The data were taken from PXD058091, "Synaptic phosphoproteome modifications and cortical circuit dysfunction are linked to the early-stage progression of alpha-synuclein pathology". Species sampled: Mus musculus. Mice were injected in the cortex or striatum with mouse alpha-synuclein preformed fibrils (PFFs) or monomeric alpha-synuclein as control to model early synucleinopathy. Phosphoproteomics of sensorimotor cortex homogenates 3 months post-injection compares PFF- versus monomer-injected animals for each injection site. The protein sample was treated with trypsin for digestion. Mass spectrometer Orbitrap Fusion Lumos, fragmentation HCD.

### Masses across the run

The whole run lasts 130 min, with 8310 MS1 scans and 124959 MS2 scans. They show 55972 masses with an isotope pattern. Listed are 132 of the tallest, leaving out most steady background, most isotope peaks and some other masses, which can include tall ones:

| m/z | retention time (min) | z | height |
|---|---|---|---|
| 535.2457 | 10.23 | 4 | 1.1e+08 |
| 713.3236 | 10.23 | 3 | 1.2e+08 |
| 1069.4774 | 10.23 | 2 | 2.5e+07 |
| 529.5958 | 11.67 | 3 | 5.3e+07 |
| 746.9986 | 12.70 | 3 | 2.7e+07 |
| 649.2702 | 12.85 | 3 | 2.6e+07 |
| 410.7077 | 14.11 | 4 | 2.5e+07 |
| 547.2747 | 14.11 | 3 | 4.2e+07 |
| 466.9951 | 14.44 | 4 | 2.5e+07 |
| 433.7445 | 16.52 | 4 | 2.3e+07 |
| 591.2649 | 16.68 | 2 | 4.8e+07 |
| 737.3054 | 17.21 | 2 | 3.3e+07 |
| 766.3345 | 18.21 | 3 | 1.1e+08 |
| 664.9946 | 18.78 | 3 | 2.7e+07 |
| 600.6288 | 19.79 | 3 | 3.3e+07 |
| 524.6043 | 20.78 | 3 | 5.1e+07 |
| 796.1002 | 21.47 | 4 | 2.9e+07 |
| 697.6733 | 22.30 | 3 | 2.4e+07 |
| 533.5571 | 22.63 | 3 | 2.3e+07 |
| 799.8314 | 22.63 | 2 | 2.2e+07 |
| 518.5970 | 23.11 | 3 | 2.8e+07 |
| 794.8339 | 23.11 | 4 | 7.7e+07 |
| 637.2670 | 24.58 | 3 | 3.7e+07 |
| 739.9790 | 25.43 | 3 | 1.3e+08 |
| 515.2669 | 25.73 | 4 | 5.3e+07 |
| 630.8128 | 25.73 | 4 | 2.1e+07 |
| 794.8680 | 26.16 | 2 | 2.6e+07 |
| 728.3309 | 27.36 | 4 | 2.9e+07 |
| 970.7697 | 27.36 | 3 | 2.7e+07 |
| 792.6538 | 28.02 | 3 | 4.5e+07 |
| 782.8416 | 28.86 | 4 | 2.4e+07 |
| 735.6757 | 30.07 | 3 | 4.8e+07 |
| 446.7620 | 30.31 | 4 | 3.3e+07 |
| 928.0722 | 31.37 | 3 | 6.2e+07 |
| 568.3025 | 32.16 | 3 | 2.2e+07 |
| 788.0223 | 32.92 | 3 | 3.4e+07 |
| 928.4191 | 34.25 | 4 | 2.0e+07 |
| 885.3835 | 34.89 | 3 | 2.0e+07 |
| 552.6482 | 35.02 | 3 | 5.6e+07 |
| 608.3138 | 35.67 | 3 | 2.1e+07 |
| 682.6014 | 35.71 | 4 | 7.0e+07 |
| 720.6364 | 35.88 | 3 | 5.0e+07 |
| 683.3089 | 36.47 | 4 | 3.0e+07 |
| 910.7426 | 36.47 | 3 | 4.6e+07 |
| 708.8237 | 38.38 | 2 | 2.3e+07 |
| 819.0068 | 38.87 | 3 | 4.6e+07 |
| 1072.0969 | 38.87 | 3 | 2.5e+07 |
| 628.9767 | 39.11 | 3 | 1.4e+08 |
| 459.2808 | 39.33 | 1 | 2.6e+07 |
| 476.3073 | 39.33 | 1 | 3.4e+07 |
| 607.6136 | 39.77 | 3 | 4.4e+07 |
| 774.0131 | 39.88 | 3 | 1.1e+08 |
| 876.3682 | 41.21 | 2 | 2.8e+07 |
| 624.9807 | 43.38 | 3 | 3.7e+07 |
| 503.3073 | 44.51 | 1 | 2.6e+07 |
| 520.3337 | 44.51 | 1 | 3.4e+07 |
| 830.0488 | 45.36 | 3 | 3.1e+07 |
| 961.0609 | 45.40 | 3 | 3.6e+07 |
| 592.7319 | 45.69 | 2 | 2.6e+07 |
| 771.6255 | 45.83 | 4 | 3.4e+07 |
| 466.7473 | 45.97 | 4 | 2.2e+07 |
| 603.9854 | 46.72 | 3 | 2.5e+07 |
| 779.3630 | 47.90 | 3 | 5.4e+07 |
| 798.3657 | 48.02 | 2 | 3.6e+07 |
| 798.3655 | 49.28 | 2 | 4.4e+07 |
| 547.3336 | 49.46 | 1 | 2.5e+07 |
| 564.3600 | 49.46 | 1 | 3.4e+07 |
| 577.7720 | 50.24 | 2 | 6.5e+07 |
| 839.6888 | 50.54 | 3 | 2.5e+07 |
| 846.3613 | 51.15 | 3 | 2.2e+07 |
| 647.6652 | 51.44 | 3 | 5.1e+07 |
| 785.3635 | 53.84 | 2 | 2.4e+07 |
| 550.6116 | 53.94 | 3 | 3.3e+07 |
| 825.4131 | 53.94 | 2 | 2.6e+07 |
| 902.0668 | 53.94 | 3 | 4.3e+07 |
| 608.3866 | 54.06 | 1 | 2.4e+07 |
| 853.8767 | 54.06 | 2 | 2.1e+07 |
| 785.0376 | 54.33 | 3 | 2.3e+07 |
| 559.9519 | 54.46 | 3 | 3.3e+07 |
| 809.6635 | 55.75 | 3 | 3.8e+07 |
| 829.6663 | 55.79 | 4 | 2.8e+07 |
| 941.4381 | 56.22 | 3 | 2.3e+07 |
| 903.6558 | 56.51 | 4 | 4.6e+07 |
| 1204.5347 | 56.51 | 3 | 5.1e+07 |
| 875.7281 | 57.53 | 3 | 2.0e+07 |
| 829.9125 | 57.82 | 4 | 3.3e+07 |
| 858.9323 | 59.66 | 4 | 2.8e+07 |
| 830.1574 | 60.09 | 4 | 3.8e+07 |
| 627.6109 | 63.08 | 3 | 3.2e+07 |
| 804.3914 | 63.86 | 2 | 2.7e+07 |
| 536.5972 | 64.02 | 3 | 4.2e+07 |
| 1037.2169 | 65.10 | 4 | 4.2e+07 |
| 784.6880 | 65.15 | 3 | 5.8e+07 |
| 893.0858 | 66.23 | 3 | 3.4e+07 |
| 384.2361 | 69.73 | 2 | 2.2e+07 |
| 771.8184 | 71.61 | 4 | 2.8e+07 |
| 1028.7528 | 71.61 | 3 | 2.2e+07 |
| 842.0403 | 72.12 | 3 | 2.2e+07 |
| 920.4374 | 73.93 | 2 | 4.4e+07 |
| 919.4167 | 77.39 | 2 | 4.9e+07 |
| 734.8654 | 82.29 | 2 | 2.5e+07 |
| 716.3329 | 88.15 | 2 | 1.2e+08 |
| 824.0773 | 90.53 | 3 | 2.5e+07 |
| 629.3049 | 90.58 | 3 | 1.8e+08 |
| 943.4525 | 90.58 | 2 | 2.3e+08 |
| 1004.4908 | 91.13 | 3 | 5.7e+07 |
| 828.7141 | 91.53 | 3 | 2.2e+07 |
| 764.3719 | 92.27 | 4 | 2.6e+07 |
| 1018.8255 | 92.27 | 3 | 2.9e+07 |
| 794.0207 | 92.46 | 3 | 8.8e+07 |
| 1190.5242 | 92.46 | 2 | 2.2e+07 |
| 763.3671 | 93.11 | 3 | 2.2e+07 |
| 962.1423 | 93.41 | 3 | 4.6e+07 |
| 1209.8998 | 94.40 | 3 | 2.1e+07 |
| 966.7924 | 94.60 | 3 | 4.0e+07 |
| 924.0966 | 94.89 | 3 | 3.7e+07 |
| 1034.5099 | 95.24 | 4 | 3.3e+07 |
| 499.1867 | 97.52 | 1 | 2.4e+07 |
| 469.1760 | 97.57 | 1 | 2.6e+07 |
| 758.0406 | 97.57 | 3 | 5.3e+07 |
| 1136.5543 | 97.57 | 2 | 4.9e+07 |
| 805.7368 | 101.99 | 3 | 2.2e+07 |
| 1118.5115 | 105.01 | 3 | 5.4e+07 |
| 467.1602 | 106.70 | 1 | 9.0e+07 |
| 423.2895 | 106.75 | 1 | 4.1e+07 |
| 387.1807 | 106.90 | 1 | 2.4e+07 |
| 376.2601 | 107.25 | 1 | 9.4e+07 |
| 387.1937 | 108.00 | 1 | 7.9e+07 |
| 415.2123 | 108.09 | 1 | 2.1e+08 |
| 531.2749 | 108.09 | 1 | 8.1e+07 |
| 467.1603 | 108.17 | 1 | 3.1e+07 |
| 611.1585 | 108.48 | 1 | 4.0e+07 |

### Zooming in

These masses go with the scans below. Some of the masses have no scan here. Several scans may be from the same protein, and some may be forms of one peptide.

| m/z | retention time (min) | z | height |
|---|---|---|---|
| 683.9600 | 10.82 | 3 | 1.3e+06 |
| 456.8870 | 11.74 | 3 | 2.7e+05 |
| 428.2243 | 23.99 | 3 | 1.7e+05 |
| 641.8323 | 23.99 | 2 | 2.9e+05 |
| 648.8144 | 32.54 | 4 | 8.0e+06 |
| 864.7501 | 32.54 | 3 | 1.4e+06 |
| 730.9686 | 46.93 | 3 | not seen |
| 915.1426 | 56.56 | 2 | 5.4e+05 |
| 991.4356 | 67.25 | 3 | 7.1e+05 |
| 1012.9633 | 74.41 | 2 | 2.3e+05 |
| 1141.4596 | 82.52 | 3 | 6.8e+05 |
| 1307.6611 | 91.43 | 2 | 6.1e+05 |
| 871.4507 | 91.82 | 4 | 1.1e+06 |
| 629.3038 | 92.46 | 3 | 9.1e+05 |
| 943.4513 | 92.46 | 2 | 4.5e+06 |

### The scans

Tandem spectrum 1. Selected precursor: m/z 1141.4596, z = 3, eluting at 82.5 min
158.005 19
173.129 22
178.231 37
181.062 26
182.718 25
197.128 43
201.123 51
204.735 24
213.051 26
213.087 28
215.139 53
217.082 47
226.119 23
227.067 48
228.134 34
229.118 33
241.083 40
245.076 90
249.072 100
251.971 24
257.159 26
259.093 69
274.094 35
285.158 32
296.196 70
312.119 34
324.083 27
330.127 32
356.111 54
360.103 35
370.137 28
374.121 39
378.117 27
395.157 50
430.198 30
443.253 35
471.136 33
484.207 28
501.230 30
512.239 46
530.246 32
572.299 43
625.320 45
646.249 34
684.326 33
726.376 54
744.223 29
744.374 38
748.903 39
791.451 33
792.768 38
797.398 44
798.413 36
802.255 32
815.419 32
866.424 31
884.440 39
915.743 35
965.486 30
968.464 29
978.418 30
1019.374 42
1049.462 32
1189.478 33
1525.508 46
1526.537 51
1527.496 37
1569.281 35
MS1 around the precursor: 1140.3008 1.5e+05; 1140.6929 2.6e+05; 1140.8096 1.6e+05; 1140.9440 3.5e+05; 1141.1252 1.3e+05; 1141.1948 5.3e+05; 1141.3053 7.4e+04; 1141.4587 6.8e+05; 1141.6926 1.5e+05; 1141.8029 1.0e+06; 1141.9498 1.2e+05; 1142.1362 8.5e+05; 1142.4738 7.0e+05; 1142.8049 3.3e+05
Possible peptides:
* LTVEEATASVSEGGGLQGISMKDS[Phospho]DEEDEEDD	weak, 50%
* LTVEEATASVSEGGGLQGIS[Phospho]MKDSDEEDEEDD	very weak, 35%
* another sequence or form	very weak, 15%
Protein: Calcium-dependent secretion activator 1 (Cadps, Q80TJ1)
Marked peaks (best match):
m/z 249.07: y2
m/z 378.12: y3
m/z 215.14: b2
m/z 443.25: b4
m/z 572.30: b5
m/z 744.37: b7
m/z 815.42: b8
m/z 360.10: y3-H2O
m/z 1525.51: y13-H3PO4
m/z 197.13: b2-H2O
m/z 296.20: b3-H2O
m/z 625.32: b6-H2O
m/z 726.38: b7-H2O
m/z 797.40: b8-H2O
m/z 884.44: b9-H2O
m/z 228.13: int. GGL
m/z 285.16: int. GGGL
m/z 356.11: int. DEE-H2O
m/z 374.12: int. DEE

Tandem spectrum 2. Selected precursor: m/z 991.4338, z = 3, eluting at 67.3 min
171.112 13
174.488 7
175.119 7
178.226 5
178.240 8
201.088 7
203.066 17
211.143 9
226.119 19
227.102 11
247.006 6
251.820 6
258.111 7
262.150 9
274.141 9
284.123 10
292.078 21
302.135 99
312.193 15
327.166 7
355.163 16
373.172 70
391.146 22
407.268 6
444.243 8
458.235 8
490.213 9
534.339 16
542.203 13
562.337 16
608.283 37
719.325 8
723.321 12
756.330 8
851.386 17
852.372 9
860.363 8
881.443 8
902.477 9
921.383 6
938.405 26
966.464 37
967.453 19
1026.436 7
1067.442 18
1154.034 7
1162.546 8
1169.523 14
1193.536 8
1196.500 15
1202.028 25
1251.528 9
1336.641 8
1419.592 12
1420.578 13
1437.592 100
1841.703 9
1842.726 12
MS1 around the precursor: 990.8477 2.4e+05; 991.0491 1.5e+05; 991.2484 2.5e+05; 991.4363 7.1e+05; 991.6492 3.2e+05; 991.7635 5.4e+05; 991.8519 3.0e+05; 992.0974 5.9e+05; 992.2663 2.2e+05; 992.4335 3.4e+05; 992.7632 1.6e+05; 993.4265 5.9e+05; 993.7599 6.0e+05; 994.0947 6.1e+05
Possible peptides:
* SDVAVPLTLHGYS[Phospho]DPGSEESGADC[Carbamidomethyl]SVSR	weak, 50%
* SDVAVPLT[Phospho]LHGYSDPGSEESGADC[Carbamidomethyl]SVSR	very weak, 35%
* another sequence or form	very weak, 15%
Protein: MAP6 domain-containing protein 1 (Map6d1, Q14BB9)
Marked peaks (best match):
m/z 175.12: y1
m/z 262.15: y2
m/z 608.28: y5
m/z 938.41: y9
m/z 1067.44: y10
m/z 1437.59: y14
m/z 203.07: b2
m/z 302.14: b3
m/z 373.17: b4
m/z 1419.59: y14-H2O
m/z 1420.58: y14-NH3
m/z 1202.03: y23-H3PO4++
m/z 284.12: b3-H2O
m/z 355.16: b4-H2O
m/z 274.14: a3
m/z 171.11: int. VA
m/z 211.14: int. PL
m/z 312.19: int. PLT
m/z 562.34: int. PLTLH

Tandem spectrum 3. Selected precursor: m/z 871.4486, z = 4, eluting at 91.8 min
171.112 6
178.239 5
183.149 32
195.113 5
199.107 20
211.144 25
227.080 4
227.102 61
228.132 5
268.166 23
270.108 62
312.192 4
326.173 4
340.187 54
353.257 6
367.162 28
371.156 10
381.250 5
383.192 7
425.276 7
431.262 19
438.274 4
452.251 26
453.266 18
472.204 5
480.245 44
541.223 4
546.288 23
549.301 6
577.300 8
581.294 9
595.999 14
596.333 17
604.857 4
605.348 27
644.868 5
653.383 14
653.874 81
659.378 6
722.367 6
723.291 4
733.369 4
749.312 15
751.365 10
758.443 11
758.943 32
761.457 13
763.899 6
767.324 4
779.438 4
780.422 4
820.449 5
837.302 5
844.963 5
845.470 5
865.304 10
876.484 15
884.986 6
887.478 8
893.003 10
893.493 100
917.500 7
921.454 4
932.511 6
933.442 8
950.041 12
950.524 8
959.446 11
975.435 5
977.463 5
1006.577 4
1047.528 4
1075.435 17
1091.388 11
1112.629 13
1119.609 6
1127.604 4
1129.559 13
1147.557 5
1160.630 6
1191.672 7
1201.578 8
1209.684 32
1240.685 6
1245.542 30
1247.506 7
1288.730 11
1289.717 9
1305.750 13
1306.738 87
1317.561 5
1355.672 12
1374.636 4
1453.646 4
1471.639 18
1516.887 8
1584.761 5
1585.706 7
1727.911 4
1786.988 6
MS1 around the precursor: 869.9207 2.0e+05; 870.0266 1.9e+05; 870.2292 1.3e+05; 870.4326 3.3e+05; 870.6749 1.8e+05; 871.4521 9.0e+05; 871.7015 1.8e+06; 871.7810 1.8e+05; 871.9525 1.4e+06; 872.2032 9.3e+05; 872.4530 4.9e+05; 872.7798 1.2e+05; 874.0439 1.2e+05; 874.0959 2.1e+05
Possible peptides:
* GIPLPT[Phospho]GDTSPEPELLPGDPLPPPKEVIN[Deamidated]GNIK	moderate, 75%
* another sequence or form	very weak, 25%
Protein: Eukaryotic translation initiation factor 3 subunit G (Eif3g, Q9Z1D1), if the peptide is right
Marked peaks:
m/z 431.26: y4
m/z 546.29: y5
m/z 659.38: y6
m/z 758.44: y7
m/z 887.48: y8
m/z 1112.63: y10
m/z 1209.68: y11
m/z 605.35: y11++
m/z 1306.74: y12
m/z 653.87: y12++
m/z 1516.89: y14
m/z 758.94: y14++
m/z 844.96: y16++
m/z 893.49: y17++
m/z 596.00: y17+++
m/z 950.04: y18++
m/z 1006.58: y19++
m/z 171.11: b2
m/z 268.17: b3
m/z 381.25: b4
m/z 1245.54: b12
m/z 1471.64: b14
m/z 1191.67: y11-H2O
m/z 596.33: y11-H2O++
m/z 1288.73: y12-H2O
m/z 1289.72: y12-NH3
m/z 644.87: y12-H2O++
m/z 884.99: y17-NH3++
m/z 1147.56: b12-H3PO4
m/z 353.26: a4
m/z 183.15: int. IP-CO
m/z 195.11: int. PP
m/z 199.11: int. PE-CO
m/z 211.14: int. IP
m/z 227.10: int. PE
m/z 270.11: int. PGD
m/z 326.17: int. DPL
m/z 340.19: int. PEL
m/z 367.16: int. PGDP
m/z 383.19: int. LPGD
m/z 452.25: int. PPKE
m/z 480.25: int. PGDPL
m/z 549.30: int. PPPKE
m/z 577.30: int. PGDPLP
m/z 845.47: y16++ iso1

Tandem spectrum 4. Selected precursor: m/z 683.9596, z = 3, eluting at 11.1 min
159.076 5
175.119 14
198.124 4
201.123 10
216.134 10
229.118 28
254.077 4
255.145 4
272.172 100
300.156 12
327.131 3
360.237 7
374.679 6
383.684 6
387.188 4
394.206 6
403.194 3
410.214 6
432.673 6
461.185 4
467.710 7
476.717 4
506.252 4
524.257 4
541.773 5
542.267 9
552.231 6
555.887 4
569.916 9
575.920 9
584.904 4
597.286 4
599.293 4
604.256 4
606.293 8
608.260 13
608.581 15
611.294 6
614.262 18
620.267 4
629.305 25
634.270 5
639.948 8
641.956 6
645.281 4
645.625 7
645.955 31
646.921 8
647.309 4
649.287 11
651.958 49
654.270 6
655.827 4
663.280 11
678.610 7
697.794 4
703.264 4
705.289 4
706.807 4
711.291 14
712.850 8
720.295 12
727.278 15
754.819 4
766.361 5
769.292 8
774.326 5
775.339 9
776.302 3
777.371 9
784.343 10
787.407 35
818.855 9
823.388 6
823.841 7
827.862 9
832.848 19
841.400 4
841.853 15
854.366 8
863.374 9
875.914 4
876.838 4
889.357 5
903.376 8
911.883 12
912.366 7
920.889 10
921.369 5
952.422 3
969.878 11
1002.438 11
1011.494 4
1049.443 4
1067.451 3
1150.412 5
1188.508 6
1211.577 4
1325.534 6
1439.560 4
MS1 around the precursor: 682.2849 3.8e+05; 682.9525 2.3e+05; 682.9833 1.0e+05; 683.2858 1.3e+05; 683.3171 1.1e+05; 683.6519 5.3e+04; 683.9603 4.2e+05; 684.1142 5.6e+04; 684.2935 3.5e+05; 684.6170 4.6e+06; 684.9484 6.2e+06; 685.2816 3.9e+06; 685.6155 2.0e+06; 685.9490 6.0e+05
Possible peptides:
* SNS[Phospho]QENVEASHPSQDGKR	weak, 45%
* S[Phospho]NSQENVEASHPSQDGKR	weak, 45%
Protein: Amyloid-beta A4 precursor protein-binding family A member 1 (Apba1, B2RUJ5)
Marked peaks (best match):
m/z 175.12: y1
m/z 360.24: y3
m/z 787.41: y7
m/z 394.21: y7++
m/z 1011.49: y9
m/z 506.25: y9++
m/z 541.77: y10++
m/z 1211.58: y11
m/z 606.29: y11++
m/z 655.83: y12++
m/z 712.85: y13++
m/z 777.37: y14++
m/z 841.40: y15++
m/z 597.29: y11-H2O++
m/z 647.31: y12-NH3++
m/z 875.91: y16-H3PO4++

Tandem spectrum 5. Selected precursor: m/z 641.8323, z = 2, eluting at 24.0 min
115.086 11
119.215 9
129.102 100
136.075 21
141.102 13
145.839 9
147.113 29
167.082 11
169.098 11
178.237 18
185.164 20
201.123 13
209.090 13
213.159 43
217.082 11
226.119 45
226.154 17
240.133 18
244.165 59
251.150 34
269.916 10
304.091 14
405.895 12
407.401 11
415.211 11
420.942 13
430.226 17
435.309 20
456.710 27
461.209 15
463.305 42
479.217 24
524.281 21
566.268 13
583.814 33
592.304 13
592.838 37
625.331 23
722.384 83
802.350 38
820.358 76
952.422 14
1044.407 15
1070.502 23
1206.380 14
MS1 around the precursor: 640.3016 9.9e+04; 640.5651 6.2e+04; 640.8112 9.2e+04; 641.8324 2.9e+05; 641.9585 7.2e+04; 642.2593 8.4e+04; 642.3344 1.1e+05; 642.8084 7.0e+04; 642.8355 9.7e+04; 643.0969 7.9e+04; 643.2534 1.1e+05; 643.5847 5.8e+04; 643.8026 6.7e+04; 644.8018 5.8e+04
Possible peptides:
* VILHPTPNS[Phospho]PK	very strong, 98%
Protein: Calcium-dependent secretion activator 1 (Cadps, Q80TJ1)
Marked peaks:
m/z 147.11: y1
m/z 244.17: y2
m/z 820.36: y7
m/z 479.22: y8++
m/z 1070.50: y9
m/z 213.16: b2
m/z 463.31: b4
m/z 129.10: y1-H2O
m/z 226.15: y2-H2O
m/z 524.28: y5-H3PO4
m/z 625.33: y6-H3PO4
m/z 722.38: y7-H3PO4
m/z 802.35: y7-H2O
m/z 430.23: y8-H3PO4++
m/z 185.16: a2
m/z 435.31: a4
m/z 592.84: precursor-H3PO4++
m/z 251.15: int. LH

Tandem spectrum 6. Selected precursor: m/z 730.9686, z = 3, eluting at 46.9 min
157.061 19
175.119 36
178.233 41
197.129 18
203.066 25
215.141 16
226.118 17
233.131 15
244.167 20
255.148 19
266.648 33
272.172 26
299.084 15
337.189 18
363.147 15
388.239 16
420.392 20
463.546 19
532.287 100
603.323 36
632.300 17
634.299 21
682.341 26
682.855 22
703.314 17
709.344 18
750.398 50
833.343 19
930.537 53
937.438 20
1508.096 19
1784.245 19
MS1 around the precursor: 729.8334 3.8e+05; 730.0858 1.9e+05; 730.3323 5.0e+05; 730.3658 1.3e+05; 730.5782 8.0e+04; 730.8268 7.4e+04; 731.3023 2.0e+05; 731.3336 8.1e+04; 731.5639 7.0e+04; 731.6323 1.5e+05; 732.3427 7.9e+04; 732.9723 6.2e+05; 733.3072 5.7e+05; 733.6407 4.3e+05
Possible peptides:
* SDGESDS[Phospho]PEKEAEFAPYPR	moderate, 65%
* SDGES[Phospho]DSPEKEAEFAPYPR	very weak, 20%
Protein: Amyloid-beta A4 precursor protein-binding family A member 1 (Apba1, B2RUJ5)
Marked peaks (best match):
m/z 175.12: y1
m/z 272.17: y2
m/z 532.29: y4
m/z 266.65: y4++
m/z 603.32: y5
m/z 750.40: y6
m/z 203.07: b2
m/z 255.15: y2-NH3

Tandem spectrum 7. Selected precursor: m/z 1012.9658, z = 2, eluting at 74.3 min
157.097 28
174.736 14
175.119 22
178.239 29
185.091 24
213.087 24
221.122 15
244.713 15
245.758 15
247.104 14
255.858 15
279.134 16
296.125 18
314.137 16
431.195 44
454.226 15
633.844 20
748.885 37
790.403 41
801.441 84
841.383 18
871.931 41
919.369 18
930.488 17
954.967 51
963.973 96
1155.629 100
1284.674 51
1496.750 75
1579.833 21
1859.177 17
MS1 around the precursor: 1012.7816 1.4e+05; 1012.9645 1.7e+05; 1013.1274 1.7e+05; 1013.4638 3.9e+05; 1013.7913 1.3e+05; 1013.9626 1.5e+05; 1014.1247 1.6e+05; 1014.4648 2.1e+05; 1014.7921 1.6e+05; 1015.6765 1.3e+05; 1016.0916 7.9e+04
Possible peptides:
* SPYT[Phospho]PDEPKEPIWVMR	very strong, 99%
Protein: Amyloid-beta A4 precursor protein-binding family A member 1 (Apba1, B2RUJ5)
Marked peaks:
m/z 175.12: y1
m/z 801.44: y6
m/z 930.49: y7
m/z 1155.63: y9
m/z 1284.67: y10
m/z 1496.75: y12
m/z 748.89: y12++
m/z 185.09: b2
m/z 790.40: y13-H3PO4++
m/z 871.93: y14-H3PO4++
m/z 431.20: b4-H3PO4
m/z 157.10: a2
m/z 963.97: precursor-H3PO4++
m/z 213.09: int. PD

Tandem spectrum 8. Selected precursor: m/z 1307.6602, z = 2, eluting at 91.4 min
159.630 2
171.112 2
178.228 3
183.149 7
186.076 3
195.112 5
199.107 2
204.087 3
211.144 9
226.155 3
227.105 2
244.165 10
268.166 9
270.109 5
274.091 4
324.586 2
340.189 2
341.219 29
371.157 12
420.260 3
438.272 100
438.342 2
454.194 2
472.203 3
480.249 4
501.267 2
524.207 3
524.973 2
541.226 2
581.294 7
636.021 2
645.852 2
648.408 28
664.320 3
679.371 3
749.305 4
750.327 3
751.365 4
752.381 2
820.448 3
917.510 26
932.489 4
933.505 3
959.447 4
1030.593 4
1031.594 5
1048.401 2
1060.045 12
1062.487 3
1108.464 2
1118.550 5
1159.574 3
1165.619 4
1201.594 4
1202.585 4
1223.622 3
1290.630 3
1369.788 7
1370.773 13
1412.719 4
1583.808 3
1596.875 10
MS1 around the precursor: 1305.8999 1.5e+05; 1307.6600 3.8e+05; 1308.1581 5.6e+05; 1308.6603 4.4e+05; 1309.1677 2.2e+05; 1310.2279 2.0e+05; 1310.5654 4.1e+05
Possible peptides:
* GIPLPTGDTS[Phospho]PEPELLPGDPLPPPK	moderate, 70%
* GIPLPTGDT[Phospho]SPEPELLPGDPLPPPK	very weak, 15%
* another sequence or form	very weak, 15%
Protein: Eukaryotic translation initiation factor 3 subunit G (Eif3g, Q9Z1D1)
Marked peaks (best match):
m/z 244.17: y2
m/z 341.22: y3
m/z 438.27: y4
m/z 648.41: y6
m/z 917.51: y9
m/z 1030.59: y10
m/z 171.11: b2
m/z 268.17: b3
m/z 226.16: y2-H2O
m/z 420.26: y4-H2O
m/z 183.15: int. IP-CO
m/z 195.11: int. PP
m/z 199.11: int. PT
m/z 211.14: int. IP
m/z 227.11: int. PE
m/z 270.11: int. PGD
m/z 340.19: int. PEL
m/z 371.16: int. PTGD
m/z 472.20: int. PTGDT
m/z 480.25: int. PGDPL
m/z 581.29: int. PLPTGD
m/z 679.37: int. PEPELL
m/z 1031.59: y10 iso1

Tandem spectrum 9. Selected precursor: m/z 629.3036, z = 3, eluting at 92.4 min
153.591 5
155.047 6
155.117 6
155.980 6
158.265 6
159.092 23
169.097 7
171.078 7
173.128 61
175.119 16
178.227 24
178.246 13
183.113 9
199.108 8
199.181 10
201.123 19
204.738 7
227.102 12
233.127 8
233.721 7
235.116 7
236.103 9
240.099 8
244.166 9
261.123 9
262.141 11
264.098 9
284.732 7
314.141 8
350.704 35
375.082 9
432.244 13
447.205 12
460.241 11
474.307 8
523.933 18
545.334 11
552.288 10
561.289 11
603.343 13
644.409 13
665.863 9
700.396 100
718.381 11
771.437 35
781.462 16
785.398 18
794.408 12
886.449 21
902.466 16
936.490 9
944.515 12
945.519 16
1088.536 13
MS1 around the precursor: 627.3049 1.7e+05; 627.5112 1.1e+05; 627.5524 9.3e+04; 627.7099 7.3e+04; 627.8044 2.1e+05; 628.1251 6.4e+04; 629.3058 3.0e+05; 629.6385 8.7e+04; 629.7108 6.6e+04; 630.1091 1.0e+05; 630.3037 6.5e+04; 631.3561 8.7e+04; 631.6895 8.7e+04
Possible peptides:
* SLVGT[Phospho]PYWMAPEVISR	strong, 95%
Protein: Serine/threonine-protein kinase PAK 5 (Pak5, Q8C015) (or a close relative)
Marked peaks:
m/z 175.12: y1
m/z 474.31: y4
m/z 603.34: y5
m/z 700.40: y6
m/z 350.70: y6++
m/z 771.44: y7
m/z 902.47: y8
m/z 1088.54: y9
m/z 201.12: b2
m/z 794.41: y14-H3PO4++
m/z 183.11: b2-H2O
m/z 886.45: b8-H3PO4
m/z 173.13: a2
m/z 169.10: int. AP
m/z 199.11: int. PE-CO
m/z 227.10: int. PE
m/z 233.13: int. PY-CO
m/z 261.12: int. PY
m/z 447.21: int. PYW
m/z 159.09: imm W

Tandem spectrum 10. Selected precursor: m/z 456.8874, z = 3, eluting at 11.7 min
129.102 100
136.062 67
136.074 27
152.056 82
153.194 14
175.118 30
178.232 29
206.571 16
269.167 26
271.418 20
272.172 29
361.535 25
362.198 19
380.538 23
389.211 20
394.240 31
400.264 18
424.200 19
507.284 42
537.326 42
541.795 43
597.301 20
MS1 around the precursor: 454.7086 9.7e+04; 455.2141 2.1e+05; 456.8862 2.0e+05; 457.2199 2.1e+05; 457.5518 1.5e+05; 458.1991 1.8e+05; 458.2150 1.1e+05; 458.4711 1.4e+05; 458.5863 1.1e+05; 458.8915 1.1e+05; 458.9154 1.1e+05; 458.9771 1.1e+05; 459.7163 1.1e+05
Possible peptides:
* STS[Phospho]PEHLHKPR	very strong, 98%
Protein: Coiled-coil domain-containing protein 85A (Ccdc85a, Q5SP85)
Marked peaks:
m/z 175.12: y1
m/z 272.17: y2
m/z 400.26: y3
m/z 537.33: y4
m/z 269.17: y4++
m/z 394.24: y6++
m/z 507.28: y8++
m/z 541.80: y9-H3PO4++

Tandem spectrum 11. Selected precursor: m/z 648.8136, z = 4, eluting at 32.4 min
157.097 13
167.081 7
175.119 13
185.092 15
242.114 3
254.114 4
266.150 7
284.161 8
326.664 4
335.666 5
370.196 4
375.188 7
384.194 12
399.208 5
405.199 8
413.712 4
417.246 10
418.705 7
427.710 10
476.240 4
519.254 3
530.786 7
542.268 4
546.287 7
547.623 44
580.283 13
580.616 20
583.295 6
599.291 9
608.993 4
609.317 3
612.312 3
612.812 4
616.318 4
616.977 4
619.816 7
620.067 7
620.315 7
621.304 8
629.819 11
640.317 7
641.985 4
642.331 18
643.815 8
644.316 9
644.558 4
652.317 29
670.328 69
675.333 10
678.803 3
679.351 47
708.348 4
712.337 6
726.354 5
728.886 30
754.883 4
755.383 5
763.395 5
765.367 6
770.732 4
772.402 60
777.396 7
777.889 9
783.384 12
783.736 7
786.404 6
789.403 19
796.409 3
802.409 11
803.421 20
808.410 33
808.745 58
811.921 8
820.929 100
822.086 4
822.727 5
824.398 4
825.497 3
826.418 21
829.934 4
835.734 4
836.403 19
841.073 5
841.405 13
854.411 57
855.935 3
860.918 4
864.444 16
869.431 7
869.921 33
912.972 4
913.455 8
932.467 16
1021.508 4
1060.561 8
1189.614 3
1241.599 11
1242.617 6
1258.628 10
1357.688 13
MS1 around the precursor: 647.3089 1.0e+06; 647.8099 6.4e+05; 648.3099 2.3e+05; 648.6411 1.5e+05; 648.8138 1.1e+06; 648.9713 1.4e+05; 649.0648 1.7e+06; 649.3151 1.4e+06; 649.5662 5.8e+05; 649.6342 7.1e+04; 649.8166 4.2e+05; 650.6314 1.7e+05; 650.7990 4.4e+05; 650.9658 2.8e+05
Possible peptides:
* AGGGRPSSPSPSVVS[Phospho]EKEKEELER	very strong, 99%
Protein: Calcium-dependent secretion activator 1 (Cadps, Q80TJ1)
Marked peaks:
m/z 175.12: y1
m/z 417.25: y3
m/z 546.29: y4
m/z 675.33: y5
m/z 803.42: y6
m/z 932.47: y7
m/z 1060.56: y8
m/z 530.79: y8++
m/z 1189.61: y9
m/z 678.80: y10++
m/z 777.89: y12++
m/z 869.92: y14++
m/z 580.28: y14+++
m/z 841.07: y23+++
m/z 399.21: b5
m/z 583.30: b7
m/z 670.33: b8
m/z 335.67: b8++
m/z 384.19: b9++
m/z 854.41: b10
m/z 427.71: b10++
m/z 476.24: b11++
m/z 786.40: y6-NH3
m/z 1258.63: y10-H3PO4
m/z 629.82: y10-H3PO4++
m/z 1357.69: y11-H3PO4
m/z 679.35: y11-H3PO4++
m/z 728.89: y12-H3PO4++
m/z 772.40: y13-H3PO4++
m/z 820.93: y14-H3PO4++
m/z 860.92: y14-H2O++
m/z 864.44: y15-H3PO4++
m/z 912.97: y16-H3PO4++
m/z 652.32: b8-H2O
m/z 326.66: b8-H2O++
m/z 375.19: b9-H2O++
m/z 836.40: b10-H2O
m/z 418.71: b10-H2O++
m/z 642.33: a8
m/z 826.42: a10
m/z 644.32: precursor-H2O++++
m/z 644.56: precursor-NH3++++
m/z 157.10: int. PS-CO
m/z 167.08: int. PS-H2O
m/z 185.09: int. PS
m/z 266.15: int. PSV-H2O
m/z 284.16: int. PSV
m/z 580.62: y14+++ iso1
m/z 841.41: y23+++ iso1

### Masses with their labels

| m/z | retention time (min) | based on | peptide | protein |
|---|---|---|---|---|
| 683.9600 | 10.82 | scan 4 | SNS[Phospho]QENVEASHPSQDGKR (site uncertain) | Apba1 |
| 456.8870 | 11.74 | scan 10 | STS[Phospho]PEHLHKPR | Ccdc85a |
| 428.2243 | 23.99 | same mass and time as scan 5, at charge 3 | VILHPTPNS[Phospho]PK | Cadps |
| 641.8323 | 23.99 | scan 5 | VILHPTPNS[Phospho]PK | Cadps |
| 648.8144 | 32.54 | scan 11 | AGGGRPSSPSPSVVS[Phospho]EKEKEELER | Cadps |
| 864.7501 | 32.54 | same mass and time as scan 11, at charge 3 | AGGGRPSSPSPSVVS[Phospho]EKEKEELER | Cadps |
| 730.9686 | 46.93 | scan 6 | SDGESDS[Phospho]PEKEAEFAPYPR (site uncertain) | Apba1 |
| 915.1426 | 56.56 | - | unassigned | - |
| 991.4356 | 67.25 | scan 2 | SDVAVPLTLHGYS[Phospho]DPGSEESGADC[Carbamidomethyl]SVSR (site uncertain) | Map6d1 |
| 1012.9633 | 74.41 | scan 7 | SPYT[Phospho]PDEPKEPIWVMR | Apba1 |
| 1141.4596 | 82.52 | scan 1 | LTVEEATASVSEGGGLQGISMKDS[Phospho]DEEDEEDD (site uncertain) | Cadps |
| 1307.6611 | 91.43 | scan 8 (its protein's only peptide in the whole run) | GIPLPTGDTS[Phospho]PEPELLPGDPLPPPK (site uncertain) | Eif3g (rests on one peptide) |
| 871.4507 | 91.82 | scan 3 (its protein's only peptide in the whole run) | GIPLPT[Phospho]GDTSPEPELLPGDPLPPPKEVIN[Deamidated]GNIK (uncertain) | Eif3g, if the peptide is right (rests on one peptide) |
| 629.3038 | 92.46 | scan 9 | SLVGT[Phospho]PYWMAPEVISR | Pak5 (or a close relative) |
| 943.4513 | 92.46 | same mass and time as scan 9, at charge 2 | SLVGT[Phospho]PYWMAPEVISR | Pak5 (or a close relative) |

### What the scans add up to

- Scans 1, 5 and 11: 3 peptides of Calcium-dependent secretion activator 1 (Cadps, Q80TJ1). These scans cover residues 82-105, 478-488 and 1324-1355 of its 1355 residues.
- Scans 4, 6 and 7: 3 peptides of Amyloid-beta A4 precursor protein-binding family A member 1 (Apba1, B2RUJ5). These scans cover residues 246-264, 372-387 and 571-588 of its 842 residues.